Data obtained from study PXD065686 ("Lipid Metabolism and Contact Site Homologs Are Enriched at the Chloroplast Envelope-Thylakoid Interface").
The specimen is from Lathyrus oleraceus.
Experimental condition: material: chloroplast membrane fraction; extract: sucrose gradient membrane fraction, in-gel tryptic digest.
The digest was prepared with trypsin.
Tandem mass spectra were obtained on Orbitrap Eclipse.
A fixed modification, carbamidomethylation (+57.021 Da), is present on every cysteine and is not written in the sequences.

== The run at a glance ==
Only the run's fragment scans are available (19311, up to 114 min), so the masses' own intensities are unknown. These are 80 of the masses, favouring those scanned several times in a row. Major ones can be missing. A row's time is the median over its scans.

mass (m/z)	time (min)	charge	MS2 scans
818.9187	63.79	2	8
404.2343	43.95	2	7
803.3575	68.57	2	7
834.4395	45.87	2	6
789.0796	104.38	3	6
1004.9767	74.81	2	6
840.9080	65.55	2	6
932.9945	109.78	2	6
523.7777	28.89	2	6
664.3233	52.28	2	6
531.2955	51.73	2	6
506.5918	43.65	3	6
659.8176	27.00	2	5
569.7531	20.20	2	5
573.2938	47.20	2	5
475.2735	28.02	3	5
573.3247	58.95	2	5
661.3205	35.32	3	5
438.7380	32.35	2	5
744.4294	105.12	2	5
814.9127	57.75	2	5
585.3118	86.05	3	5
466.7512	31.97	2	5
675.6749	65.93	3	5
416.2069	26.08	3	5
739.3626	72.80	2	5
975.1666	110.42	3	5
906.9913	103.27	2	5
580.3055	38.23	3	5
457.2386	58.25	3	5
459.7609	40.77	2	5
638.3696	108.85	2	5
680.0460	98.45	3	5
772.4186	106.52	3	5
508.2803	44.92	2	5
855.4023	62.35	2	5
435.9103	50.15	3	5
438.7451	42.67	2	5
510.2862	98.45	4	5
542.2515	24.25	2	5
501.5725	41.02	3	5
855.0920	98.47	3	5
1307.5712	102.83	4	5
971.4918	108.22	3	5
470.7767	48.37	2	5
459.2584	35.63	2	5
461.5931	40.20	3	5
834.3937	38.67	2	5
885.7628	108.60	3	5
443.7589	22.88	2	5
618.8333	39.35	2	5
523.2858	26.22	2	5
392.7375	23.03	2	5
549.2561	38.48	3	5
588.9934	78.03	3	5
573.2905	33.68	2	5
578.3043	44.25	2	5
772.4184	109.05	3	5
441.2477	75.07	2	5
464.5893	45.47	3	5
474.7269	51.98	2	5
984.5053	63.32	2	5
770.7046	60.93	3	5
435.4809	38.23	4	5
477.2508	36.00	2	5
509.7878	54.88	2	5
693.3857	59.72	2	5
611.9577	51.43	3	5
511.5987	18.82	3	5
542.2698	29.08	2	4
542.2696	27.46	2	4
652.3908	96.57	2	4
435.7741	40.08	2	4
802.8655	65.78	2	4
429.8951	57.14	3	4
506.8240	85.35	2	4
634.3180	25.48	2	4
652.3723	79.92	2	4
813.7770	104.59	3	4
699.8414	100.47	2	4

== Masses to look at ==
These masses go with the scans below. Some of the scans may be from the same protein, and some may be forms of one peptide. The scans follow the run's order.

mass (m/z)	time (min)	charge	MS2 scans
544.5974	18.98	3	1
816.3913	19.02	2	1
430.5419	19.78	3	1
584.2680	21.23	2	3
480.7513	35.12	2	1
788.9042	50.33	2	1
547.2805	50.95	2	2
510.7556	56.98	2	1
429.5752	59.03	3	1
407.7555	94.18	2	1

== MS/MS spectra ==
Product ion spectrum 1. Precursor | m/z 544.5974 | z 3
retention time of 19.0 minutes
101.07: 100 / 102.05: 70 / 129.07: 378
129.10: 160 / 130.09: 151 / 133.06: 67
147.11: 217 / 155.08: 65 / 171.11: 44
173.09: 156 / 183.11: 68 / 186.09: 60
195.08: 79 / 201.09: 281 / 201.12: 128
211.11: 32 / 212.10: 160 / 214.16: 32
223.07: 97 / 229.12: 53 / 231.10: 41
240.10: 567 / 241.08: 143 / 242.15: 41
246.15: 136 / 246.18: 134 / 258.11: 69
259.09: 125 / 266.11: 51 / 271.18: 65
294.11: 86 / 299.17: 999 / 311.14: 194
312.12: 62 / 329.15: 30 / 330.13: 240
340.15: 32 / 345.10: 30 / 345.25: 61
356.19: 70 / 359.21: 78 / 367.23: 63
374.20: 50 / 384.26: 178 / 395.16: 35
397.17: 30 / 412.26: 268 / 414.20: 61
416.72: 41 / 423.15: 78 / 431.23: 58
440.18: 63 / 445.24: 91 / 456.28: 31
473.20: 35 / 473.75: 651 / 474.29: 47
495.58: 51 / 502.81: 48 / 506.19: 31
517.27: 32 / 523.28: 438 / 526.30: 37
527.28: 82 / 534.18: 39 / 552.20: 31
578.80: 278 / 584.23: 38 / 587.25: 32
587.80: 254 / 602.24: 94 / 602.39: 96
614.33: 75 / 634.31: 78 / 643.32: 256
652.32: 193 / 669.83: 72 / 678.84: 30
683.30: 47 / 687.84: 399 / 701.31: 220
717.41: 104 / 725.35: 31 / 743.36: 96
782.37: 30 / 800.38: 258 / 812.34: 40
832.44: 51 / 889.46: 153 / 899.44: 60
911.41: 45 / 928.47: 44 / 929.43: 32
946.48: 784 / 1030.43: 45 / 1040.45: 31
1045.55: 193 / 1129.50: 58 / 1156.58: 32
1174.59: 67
Peak annotations:
* 101.07 = imm Q
* 102.05 = a1
* 129.10 = y1-H2O
* 130.09 = y1-NH3
* 147.11 = y1
* 173.09 = int. AE-CO
* 201.09 = int. AE
* 201.12 = int. EV-CO
* 211.11 = int. EV-H2O
* 229.12 = int. EV
* 231.10 = int. EE-CO
* 240.10 = b2-H2O
* 241.08 = b2-NH3
* 246.18 = y2
* 258.11 = b2
* 259.09 = int. EE
* 311.14 = b3-H2O
* 312.12 = b3-NH3
* 329.15 = b3
* 330.13 = int. AEE
* 345.10 = int. GGDD
* 345.25 = y3
* 359.21 = y6(2+)
* 416.72 = y7(2+)
* 440.18 = b4-H2O
* 445.24 = y8(2+)
* 456.28 = y4-H2O
* 473.75 = y9(2+)
* 474.29 = y4
* 523.28 = y10(2+)
* 578.80 = y11-H2O(2+)
* 587.80 = y11(2+)
* 602.39 = y5
* 643.32 = y12-H2O(2+)
* 652.32 = y12(2+)
* 678.84 = y13-H2O(2+)
* 687.84 = y13(2+)
* 717.41 = y6
* 743.36 = y14-NH3(2+)
* 832.44 = y7
* 889.46 = y8
* 928.47 = y9-H2O
* 946.48 = y9
* 1045.55 = y10
* 1156.58 = y11-H2O
* 1174.59 = y11
Putative peptide: EQAEEVGGDDKEVVK - 0.99

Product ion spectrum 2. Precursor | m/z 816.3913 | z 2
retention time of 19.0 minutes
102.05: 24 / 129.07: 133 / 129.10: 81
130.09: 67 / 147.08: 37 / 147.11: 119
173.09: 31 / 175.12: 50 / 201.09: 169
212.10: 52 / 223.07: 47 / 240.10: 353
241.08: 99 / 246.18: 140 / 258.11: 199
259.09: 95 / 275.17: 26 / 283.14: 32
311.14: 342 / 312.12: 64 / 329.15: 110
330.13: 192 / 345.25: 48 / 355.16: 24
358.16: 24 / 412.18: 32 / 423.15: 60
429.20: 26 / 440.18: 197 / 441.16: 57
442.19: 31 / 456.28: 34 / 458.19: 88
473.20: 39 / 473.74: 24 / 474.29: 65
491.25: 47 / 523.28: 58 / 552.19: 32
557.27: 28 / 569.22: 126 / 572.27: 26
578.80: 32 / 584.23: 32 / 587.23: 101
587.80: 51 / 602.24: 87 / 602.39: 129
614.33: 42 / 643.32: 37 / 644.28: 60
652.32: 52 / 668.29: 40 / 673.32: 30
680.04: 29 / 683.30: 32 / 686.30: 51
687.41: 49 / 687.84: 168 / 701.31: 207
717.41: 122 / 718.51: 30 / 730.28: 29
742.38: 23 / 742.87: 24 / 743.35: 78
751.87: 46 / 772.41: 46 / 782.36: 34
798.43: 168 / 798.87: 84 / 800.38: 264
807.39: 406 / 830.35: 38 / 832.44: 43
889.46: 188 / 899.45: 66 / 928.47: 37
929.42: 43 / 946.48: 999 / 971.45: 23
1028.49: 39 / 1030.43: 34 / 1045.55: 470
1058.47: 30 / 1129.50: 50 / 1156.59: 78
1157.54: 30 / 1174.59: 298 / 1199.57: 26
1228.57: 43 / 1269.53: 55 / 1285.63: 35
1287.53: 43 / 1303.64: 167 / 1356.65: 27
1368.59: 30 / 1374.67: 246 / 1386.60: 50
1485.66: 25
Same neutral mass as scan 1, at another charge and at about the same time. The peaks in common include scan 1's y9, y9(2+), y10, y10(2+), y11, y11(2+), y12(2+) and y13(2+).
Peak annotations:
* 102.05 = a1
* 129.10 = y1-H2O
* 130.09 = y1-NH3
* 147.11 = y1
* 173.09 = int. AE-CO
* 201.09 = int. AE
* 240.10 = b2-H2O
* 241.08 = b2-NH3
* 246.18 = y2
* 258.11 = b2
* 259.09 = int. EE
* 311.14 = b3-H2O
* 312.12 = b3-NH3
* 329.15 = b3
* 330.13 = int. AEE
* 345.25 = y3
* 358.16 = int. EEV
* 429.20 = int. AEEV
* 440.18 = b4-H2O
* 441.16 = b4-NH3
* 456.28 = y4-H2O
* 458.19 = b4
* 473.74 = y9(2+)
* 474.29 = y4
* 523.28 = y10(2+)
* 569.22 = b5-H2O
* 578.80 = y11-H2O(2+)
* 587.23 = b5
* 587.80 = y11(2+)
* 602.39 = y5
* 643.32 = y12-H2O(2+)
* 652.32 = y12(2+)
* 668.29 = b6-H2O
* 686.30 = b6
* 687.84 = y13(2+)
* 717.41 = y6
* 742.87 = y14-H2O(2+)
* 743.35 = y14-NH3(2+)
* 751.87 = y14(2+)
* 807.39 = precursor-H2O(2+)
* 832.44 = y7
* 889.46 = y8
* 928.47 = y9-H2O
* 946.48 = y9
* 1045.55 = y10
* 1156.59 = y11-H2O
* 1174.59 = y11
* 1269.53 = b12-H2O
* 1285.63 = y12-H2O
* 1287.53 = b12
* 1303.64 = y12
* 1356.65 = y13-H2O
* 1368.59 = b13-H2O
* 1374.67 = y13
* 1386.60 = b13
* 1485.66 = b14
Putative peptide: EQAEEVGGDDKEVVK - 0.99

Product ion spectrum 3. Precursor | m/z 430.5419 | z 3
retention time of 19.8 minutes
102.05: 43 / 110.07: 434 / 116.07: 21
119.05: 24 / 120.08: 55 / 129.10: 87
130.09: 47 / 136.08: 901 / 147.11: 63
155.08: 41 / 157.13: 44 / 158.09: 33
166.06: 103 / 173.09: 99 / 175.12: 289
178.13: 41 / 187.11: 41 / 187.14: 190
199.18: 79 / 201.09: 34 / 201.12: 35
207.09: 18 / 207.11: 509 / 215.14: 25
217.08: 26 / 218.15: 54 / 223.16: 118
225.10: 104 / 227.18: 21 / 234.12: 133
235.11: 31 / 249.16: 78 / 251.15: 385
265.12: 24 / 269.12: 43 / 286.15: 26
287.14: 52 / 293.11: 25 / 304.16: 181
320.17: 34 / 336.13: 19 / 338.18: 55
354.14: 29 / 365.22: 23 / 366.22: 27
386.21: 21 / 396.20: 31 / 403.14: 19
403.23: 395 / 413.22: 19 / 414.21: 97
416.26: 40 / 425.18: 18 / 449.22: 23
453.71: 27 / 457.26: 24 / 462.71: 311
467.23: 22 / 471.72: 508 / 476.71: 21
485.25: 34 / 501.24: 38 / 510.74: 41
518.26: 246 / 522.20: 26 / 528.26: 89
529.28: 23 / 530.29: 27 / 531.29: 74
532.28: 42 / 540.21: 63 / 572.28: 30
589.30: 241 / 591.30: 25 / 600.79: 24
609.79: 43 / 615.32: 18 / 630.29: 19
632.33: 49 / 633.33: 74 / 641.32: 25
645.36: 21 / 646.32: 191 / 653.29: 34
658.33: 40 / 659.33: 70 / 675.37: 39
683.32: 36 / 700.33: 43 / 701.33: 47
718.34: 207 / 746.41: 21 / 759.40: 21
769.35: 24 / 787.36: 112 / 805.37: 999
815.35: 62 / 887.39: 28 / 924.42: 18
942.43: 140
Peak annotations:
* 102.05 = imm E
* 110.07 = imm H
* 136.08 = imm Y
* 158.09 = y1-NH3
* 173.09 = int. EA-CO
* 175.12 = y1
* 201.09 = int. EA
* 207.11 = a2
* 217.08 = int. SE
* 223.16 = int. LH-CO
* 225.10 = int. HS
* 234.12 = b4-H2O(2+)
* 235.11 = b2
* 251.15 = int. LH
* 286.15 = y2-H2O
* 287.14 = y2-NH3
* 304.16 = y2
* 320.17 = int. LHS-H2O
* 336.13 = int. HSE-H2O
* 338.18 = int. LHS
* 354.14 = int. HSE
* 386.21 = y3-NH3
* 403.23 = y3
* 414.21 = int. YLH
* 425.18 = int. HSEA
* 457.26 = a4
* 462.71 = y8-H2O(2+)
* 467.23 = int. LHSE
* 471.72 = y8(2+)
* 485.25 = b4
* 518.26 = y4
* 528.26 = y9(2+)
* 572.28 = b5
* 589.30 = y5
* 600.79 = y10-H2O(2+)
* 609.79 = y10(2+)
* 683.32 = b6-H2O
* 700.33 = y6-H2O
* 701.33 = b6
* 718.34 = y6
* 787.36 = y7-H2O
* 805.37 = y7
* 887.39 = b8
* 924.42 = y8-H2O
* 942.43 = y8
Putative peptide: AYLHSEADVER - 0.99

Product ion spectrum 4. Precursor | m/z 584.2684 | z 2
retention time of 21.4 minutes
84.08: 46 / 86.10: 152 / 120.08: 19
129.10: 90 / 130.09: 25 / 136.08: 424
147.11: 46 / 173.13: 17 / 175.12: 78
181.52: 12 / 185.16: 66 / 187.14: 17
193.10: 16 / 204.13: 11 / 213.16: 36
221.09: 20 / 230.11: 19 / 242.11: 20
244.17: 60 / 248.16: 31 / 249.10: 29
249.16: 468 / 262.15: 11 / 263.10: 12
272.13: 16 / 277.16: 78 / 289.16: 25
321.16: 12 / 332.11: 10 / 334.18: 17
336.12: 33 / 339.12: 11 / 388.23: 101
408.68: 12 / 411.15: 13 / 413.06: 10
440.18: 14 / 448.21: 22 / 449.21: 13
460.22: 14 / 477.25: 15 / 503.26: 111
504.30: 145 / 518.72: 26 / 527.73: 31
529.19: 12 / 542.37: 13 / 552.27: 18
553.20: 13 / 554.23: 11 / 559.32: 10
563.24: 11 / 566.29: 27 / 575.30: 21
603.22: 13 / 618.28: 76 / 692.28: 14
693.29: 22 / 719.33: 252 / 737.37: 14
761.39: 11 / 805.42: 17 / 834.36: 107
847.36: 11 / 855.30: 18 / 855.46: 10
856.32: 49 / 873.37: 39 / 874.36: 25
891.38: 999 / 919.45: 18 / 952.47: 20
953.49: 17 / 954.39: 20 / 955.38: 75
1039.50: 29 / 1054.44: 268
Peak annotations:
* 86.10 = imm L/I
* 136.08 = imm Y
* 175.12 = y1
* 193.10 = int. YG-CO
* 221.09 = int. YG
* 249.16 = a2
* 272.13 = y2-NH3
* 277.16 = b2
* 289.16 = y2
* 332.11 = int. DTD
* 334.18 = b3
* 336.12 = int. YGD
* 388.23 = y3
* 408.68 = y7-H2O(2+)
* 503.26 = y4
* 518.72 = y9-H2O(2+)
* 527.73 = y9(2+)
* 618.28 = y5
* 719.33 = y6
* 834.36 = y7
* 873.37 = y8-H2O
* 874.36 = y8-NH3
* 891.38 = y8
* 1054.44 = y9
Putative peptide: IYGDTDDVNR - 0.99

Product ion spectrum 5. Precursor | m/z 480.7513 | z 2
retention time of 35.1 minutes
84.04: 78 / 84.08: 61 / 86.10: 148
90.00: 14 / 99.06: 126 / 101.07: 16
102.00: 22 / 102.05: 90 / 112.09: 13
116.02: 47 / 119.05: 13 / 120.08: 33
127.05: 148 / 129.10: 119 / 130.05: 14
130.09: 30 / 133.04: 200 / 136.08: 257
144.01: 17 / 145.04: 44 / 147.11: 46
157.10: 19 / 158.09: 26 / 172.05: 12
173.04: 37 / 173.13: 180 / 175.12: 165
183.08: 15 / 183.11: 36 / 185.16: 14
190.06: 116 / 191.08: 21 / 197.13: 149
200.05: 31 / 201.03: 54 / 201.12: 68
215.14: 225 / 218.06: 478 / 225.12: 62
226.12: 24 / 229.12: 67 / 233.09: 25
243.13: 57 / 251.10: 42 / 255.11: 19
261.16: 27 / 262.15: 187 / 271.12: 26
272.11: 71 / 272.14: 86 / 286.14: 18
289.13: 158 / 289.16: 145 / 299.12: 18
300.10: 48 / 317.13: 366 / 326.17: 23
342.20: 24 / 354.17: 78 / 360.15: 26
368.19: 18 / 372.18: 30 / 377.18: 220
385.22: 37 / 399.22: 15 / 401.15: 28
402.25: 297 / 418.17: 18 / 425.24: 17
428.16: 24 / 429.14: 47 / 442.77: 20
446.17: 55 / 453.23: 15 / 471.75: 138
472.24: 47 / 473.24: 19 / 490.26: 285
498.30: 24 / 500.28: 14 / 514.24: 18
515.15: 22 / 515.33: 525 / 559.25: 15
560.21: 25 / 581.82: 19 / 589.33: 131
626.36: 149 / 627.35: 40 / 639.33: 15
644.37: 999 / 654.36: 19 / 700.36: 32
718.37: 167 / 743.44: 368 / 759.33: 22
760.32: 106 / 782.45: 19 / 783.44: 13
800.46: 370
Peak annotations:
* 84.04 = imm E-H2O
* 86.10 = imm L/I
* 102.05 = imm E
* 112.09 = imm R-NH3
* 129.10 = int. GV-CO
* 133.04 = a1
* 157.10 = int. GV
* 158.09 = y1-NH3
* 175.12 = y1
* 190.06 = a2
* 200.05 = b2-H2O
* 201.12 = int. VE-CO
* 215.14 = int. EL-CO
* 218.06 = b2
* 225.12 = int. EL-H2O
* 229.12 = int. VE
* 243.13 = int. EL
* 272.14 = y2-NH3
* 286.14 = int. GVE
* 289.13 = a3
* 289.16 = y2
* 299.12 = b3-H2O
* 317.13 = b3
* 342.20 = int. VEL
* 385.22 = y3-NH3
* 399.22 = int. GVEL
* 402.25 = y3
* 418.17 = a4
* 428.16 = b4-H2O
* 446.17 = b4
* 471.75 = precursor-H2O(2+)
* 472.24 = precursor-NH3(2+)
* 498.30 = y4-NH3
* 515.33 = y4
* 559.25 = b5
* 626.36 = y5-H2O
* 627.35 = y5-NH3
* 644.37 = y5
* 743.44 = y6
* 782.45 = y7-H2O
* 783.44 = y7-NH3
* 800.46 = y7
Putative peptide: CGVELINR - 0.99

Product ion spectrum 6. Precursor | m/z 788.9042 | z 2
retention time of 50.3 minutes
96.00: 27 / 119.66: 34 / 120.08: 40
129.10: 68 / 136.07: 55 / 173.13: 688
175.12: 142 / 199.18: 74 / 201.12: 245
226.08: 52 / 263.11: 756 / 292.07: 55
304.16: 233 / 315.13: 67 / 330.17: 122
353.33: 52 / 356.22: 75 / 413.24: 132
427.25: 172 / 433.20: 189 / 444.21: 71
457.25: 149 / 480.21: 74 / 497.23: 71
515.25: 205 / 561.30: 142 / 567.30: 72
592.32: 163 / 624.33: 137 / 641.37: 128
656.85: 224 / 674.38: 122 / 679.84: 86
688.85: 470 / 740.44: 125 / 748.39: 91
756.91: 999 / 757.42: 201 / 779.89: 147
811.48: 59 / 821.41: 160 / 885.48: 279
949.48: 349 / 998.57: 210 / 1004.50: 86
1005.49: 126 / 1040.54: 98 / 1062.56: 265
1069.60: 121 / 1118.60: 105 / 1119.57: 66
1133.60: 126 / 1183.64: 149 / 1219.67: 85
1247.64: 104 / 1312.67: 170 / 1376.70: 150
Peak annotations:
* 173.13 = a2
* 175.12 = y1
* 201.12 = b2
* 304.16 = y2
* 315.13 = int. ENA
* 330.17 = b3
* 433.20 = y3
* 444.21 = b4
* 497.23 = b5-H2O
* 515.25 = b5
* 561.30 = y4
* 567.30 = y9(2+)
* 592.32 = y10-CH4SO(2+)
* 624.33 = y10(2+)
* 656.85 = y11-CH4SO(2+)
* 674.38 = y5
* 679.84 = y11-H2O(2+)
* 688.85 = y11(2+)
* 756.91 = precursor-CH4SO(2+)
* 757.42 = y6-CH4SO
* 779.89 = precursor-H2O(2+)
* 821.41 = y6
* 885.48 = y7-CH4SO
* 949.48 = y7
* 998.57 = y8-CH4SO
* 1062.56 = y8
* 1069.60 = y9-CH4SO
* 1133.60 = y9
* 1183.64 = y10-CH4SO
* 1247.64 = y10
* 1376.70 = y11
Putative peptide: TVENALQM[Oxidation]LKEER - 0.99

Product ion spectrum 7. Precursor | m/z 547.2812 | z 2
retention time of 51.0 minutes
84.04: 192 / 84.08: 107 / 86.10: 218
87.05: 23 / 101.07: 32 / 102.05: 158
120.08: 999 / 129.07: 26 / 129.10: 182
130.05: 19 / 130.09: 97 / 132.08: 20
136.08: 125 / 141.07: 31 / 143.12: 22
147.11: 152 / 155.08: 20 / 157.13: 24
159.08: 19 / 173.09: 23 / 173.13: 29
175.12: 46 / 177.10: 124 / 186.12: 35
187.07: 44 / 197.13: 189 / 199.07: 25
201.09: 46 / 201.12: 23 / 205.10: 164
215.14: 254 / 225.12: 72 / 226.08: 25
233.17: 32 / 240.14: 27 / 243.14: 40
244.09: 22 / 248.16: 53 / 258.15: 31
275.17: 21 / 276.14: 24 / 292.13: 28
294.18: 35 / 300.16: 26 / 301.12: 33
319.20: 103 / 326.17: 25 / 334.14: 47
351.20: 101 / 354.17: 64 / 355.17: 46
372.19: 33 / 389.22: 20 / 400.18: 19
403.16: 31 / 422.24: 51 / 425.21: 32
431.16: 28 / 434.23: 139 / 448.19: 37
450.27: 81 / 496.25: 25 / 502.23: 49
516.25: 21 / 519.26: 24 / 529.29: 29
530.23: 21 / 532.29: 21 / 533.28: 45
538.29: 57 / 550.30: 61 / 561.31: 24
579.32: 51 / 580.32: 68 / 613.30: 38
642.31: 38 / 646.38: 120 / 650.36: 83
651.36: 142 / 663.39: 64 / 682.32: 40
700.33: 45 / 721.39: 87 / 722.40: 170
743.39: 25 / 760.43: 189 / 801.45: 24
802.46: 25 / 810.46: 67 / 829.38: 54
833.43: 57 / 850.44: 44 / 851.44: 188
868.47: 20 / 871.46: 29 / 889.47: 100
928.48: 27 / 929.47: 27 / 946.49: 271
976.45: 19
Peak annotations:
* 84.04 = imm E-H2O
* 84.08 = imm K-NH3
* 86.10 = imm L/I
* 87.05 = imm N
* 102.05 = imm E
* 120.08 = imm F
* 129.10 = y1-H2O
* 130.09 = y1-NH3
* 147.11 = y1
* 155.08 = int. AT-H2O
* 159.08 = int. GE-CO
* 173.09 = int. AT
* 177.10 = a2
* 187.07 = int. GE
* 205.10 = b2
* 226.08 = int. EN-H2O
* 244.09 = int. EN
* 248.16 = y2
* 300.16 = int. LDA
* 301.12 = int. GEN
* 319.20 = y3
* 334.14 = b3
* 400.18 = int. GENV
* 431.16 = b4-NH3
* 434.23 = y4
* 448.19 = b4
* 529.29 = y5-H2O
* 530.23 = b5-NH3
* 646.38 = y6
* 743.39 = y7-NH3
* 760.43 = y7
* 829.38 = b8-NH3
* 871.46 = y8-H2O
* 889.47 = y8
* 928.48 = y9-H2O
* 929.47 = y9-NH3
* 946.49 = y9
Putative peptide: FGENVLDATK - 0.99

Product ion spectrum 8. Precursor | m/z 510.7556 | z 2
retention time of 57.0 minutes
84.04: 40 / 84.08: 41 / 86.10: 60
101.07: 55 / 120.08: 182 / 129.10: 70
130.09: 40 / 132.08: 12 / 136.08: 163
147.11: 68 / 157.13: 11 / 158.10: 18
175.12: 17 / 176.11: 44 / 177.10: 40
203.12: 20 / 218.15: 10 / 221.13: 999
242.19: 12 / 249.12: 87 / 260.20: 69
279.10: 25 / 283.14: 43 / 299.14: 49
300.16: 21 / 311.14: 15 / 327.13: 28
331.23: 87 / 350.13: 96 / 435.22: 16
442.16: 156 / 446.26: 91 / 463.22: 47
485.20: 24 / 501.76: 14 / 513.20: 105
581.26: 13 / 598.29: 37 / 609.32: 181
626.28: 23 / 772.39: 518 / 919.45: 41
Peak annotations:
* 84.08 = imm K-NH3
* 86.10 = imm L/I
* 120.08 = imm F
* 129.10 = y1-H2O
* 130.09 = y1-NH3
* 136.08 = imm Y
* 147.11 = y1
* 221.13 = a2
* 242.19 = y2-H2O
* 249.12 = b2
* 260.20 = y2
* 279.10 = int. YD
* 283.14 = int. FY-CO
* 299.14 = int. YY-CO
* 300.16 = int. DAL
* 311.14 = int. FY
* 327.13 = int. YY
* 331.23 = y3
* 350.13 = int. YDA
* 442.16 = int. YYD
* 446.26 = y4
* 463.22 = int. YDAL
* 501.76 = precursor-H2O(2+)
* 513.20 = int. YYDA
* 609.32 = y5
* 772.39 = y6
* 919.45 = y7
Putative peptide: TFYYDALK - 0.99

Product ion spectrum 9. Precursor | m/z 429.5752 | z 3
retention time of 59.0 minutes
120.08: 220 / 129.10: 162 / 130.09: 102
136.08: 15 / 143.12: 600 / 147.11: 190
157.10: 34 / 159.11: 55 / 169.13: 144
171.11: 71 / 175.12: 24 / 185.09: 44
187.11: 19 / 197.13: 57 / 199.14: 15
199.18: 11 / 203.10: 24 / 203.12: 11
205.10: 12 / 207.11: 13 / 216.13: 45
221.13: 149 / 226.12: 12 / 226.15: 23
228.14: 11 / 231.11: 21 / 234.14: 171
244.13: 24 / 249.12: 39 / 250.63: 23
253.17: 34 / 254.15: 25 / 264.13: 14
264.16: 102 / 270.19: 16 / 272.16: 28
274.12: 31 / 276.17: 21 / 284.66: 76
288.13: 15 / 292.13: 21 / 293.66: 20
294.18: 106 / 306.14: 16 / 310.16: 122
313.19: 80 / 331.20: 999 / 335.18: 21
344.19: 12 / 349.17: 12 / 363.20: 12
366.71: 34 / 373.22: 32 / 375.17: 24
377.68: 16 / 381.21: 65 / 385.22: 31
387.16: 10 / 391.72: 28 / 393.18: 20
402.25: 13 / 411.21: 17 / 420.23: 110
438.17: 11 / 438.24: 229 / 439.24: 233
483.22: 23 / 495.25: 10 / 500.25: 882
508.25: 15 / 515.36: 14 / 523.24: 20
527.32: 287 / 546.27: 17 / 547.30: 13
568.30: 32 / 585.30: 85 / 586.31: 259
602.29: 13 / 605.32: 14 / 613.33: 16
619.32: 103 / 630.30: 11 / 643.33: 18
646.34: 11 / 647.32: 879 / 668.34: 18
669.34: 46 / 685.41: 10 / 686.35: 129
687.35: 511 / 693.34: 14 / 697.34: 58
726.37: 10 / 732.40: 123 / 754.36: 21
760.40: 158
Peak annotations:
* 120.08 = imm F
* 129.10 = y1-H2O
* 130.09 = y1-NH3
* 147.11 = y1
* 157.10 = y3-H2O(2+)
* 169.13 = int. PV-CO
* 185.09 = int. PS
* 197.13 = int. PV
* 216.13 = y2-H2O
* 234.14 = y2
* 250.63 = b4(2+)
* 253.17 = b2-NH3
* 264.16 = y5(2+)
* 270.19 = b2
* 313.19 = y3-H2O
* 331.20 = y3
* 385.22 = b3
* 387.16 = int. RDD
* 420.23 = b7-H2O(2+)
* 483.22 = b4-NH3
* 500.25 = b4
* 527.32 = y5
* 619.32 = a5
* 647.32 = b5
* 732.40 = a6
* 760.40 = b6
Putative peptide: LRDDFLPVPSK - 0.99
Likely interfering peptide: GLTFGSFK/2 at m/z 428.73, with b2 171.11, b3 272.16, y2 294.18, y3 381.21, y4 438.24, y5 585.30, y6 686.35

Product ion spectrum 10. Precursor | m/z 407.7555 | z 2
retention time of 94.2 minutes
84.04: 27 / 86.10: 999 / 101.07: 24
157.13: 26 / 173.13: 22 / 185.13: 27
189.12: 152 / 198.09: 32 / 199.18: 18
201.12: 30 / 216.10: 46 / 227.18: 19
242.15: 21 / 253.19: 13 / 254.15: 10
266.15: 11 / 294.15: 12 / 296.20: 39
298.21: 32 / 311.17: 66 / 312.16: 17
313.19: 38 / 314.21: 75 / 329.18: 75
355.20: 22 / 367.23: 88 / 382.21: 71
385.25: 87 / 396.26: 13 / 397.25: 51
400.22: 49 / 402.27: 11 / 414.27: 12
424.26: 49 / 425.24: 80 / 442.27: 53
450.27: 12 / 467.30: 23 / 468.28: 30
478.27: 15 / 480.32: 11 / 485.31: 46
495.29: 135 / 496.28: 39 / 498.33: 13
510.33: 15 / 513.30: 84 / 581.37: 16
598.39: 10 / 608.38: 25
Peak annotations:
* 84.04 = imm Q-NH3
* 86.10 = imm L/I
* 101.07 = a1
* 157.13 = int. LA-CO
* 173.13 = int. SL-CO
* 185.13 = int. LA
* 189.12 = y2
* 198.09 = b2-H2O
* 199.18 = int. LL-CO
* 201.12 = int. SL
* 216.10 = b2
* 227.18 = int. LL
* 296.20 = int. SLL-H2O
* 298.21 = int. LLA
* 311.17 = b3-H2O
* 312.16 = b3-NH3
* 314.21 = int. SLL
* 329.18 = b3
* 385.25 = int. SLLA
* 414.27 = a4
* 424.26 = b4-H2O
* 425.24 = b4-NH3
* 442.27 = b4
* 485.31 = a5
* 495.29 = b5-H2O
* 496.28 = b5-NH3
* 513.30 = b5
* 608.38 = b6-H2O
Putative peptide: QSLLAIIG - 0.99

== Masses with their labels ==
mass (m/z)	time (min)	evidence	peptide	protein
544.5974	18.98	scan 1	EQAEEVGGDDKEVVK	Magnesium-protoporphyrin IX methyltransferase C-terminal domain-containing protein (A0A9D4VH96)
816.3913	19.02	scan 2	EQAEEVGGDDKEVVK	Magnesium-protoporphyrin IX methyltransferase C-terminal domain-containing protein (A0A9D4VH96)
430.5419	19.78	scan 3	AYLHSEADVER	Magnesium-protoporphyrin IX methyltransferase C-terminal domain-containing protein (A0A9D4VH96)
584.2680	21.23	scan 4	IYGDTDDVNR	Magnesium-protoporphyrin IX methyltransferase C-terminal domain-containing protein (A0A9D4VH96)
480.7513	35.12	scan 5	CGVELINR	4a-hydroxytetrahydrobiopterin dehydratase (A0A9D4W4U8)
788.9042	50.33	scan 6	TVENALQM[Oxidation]LKEER	Magnesium-protoporphyrin IX methyltransferase C-terminal domain-containing protein (A0A9D4VH96)
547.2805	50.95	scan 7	FGENVLDATK	oligopeptidase A (A0A9D5BCB2)
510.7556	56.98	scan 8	TFYYDALK	Magnesium-protoporphyrin IX methyltransferase C-terminal domain-containing protein (A0A9D4VH96)
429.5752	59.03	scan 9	LRDDFLPVPSK	Mitochondrial Rho GTPase (A0A9D4W4X0)
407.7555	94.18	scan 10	QSLLAIIG	Plastidal glycolate/glycerate translocator 1 (A0A9D4XEV5)

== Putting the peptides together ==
- Scans 1, 2, 3, 4, 6 and 8: 5 peptides of Magnesium-protoporphyrin IX methyltransferase C-terminal domain-containing protein (KIW84_071032, A0A9D4VH96). These scans cover residues 87-101, 115-124, 136-148, 257-264 and 279-289 of its 319 residues.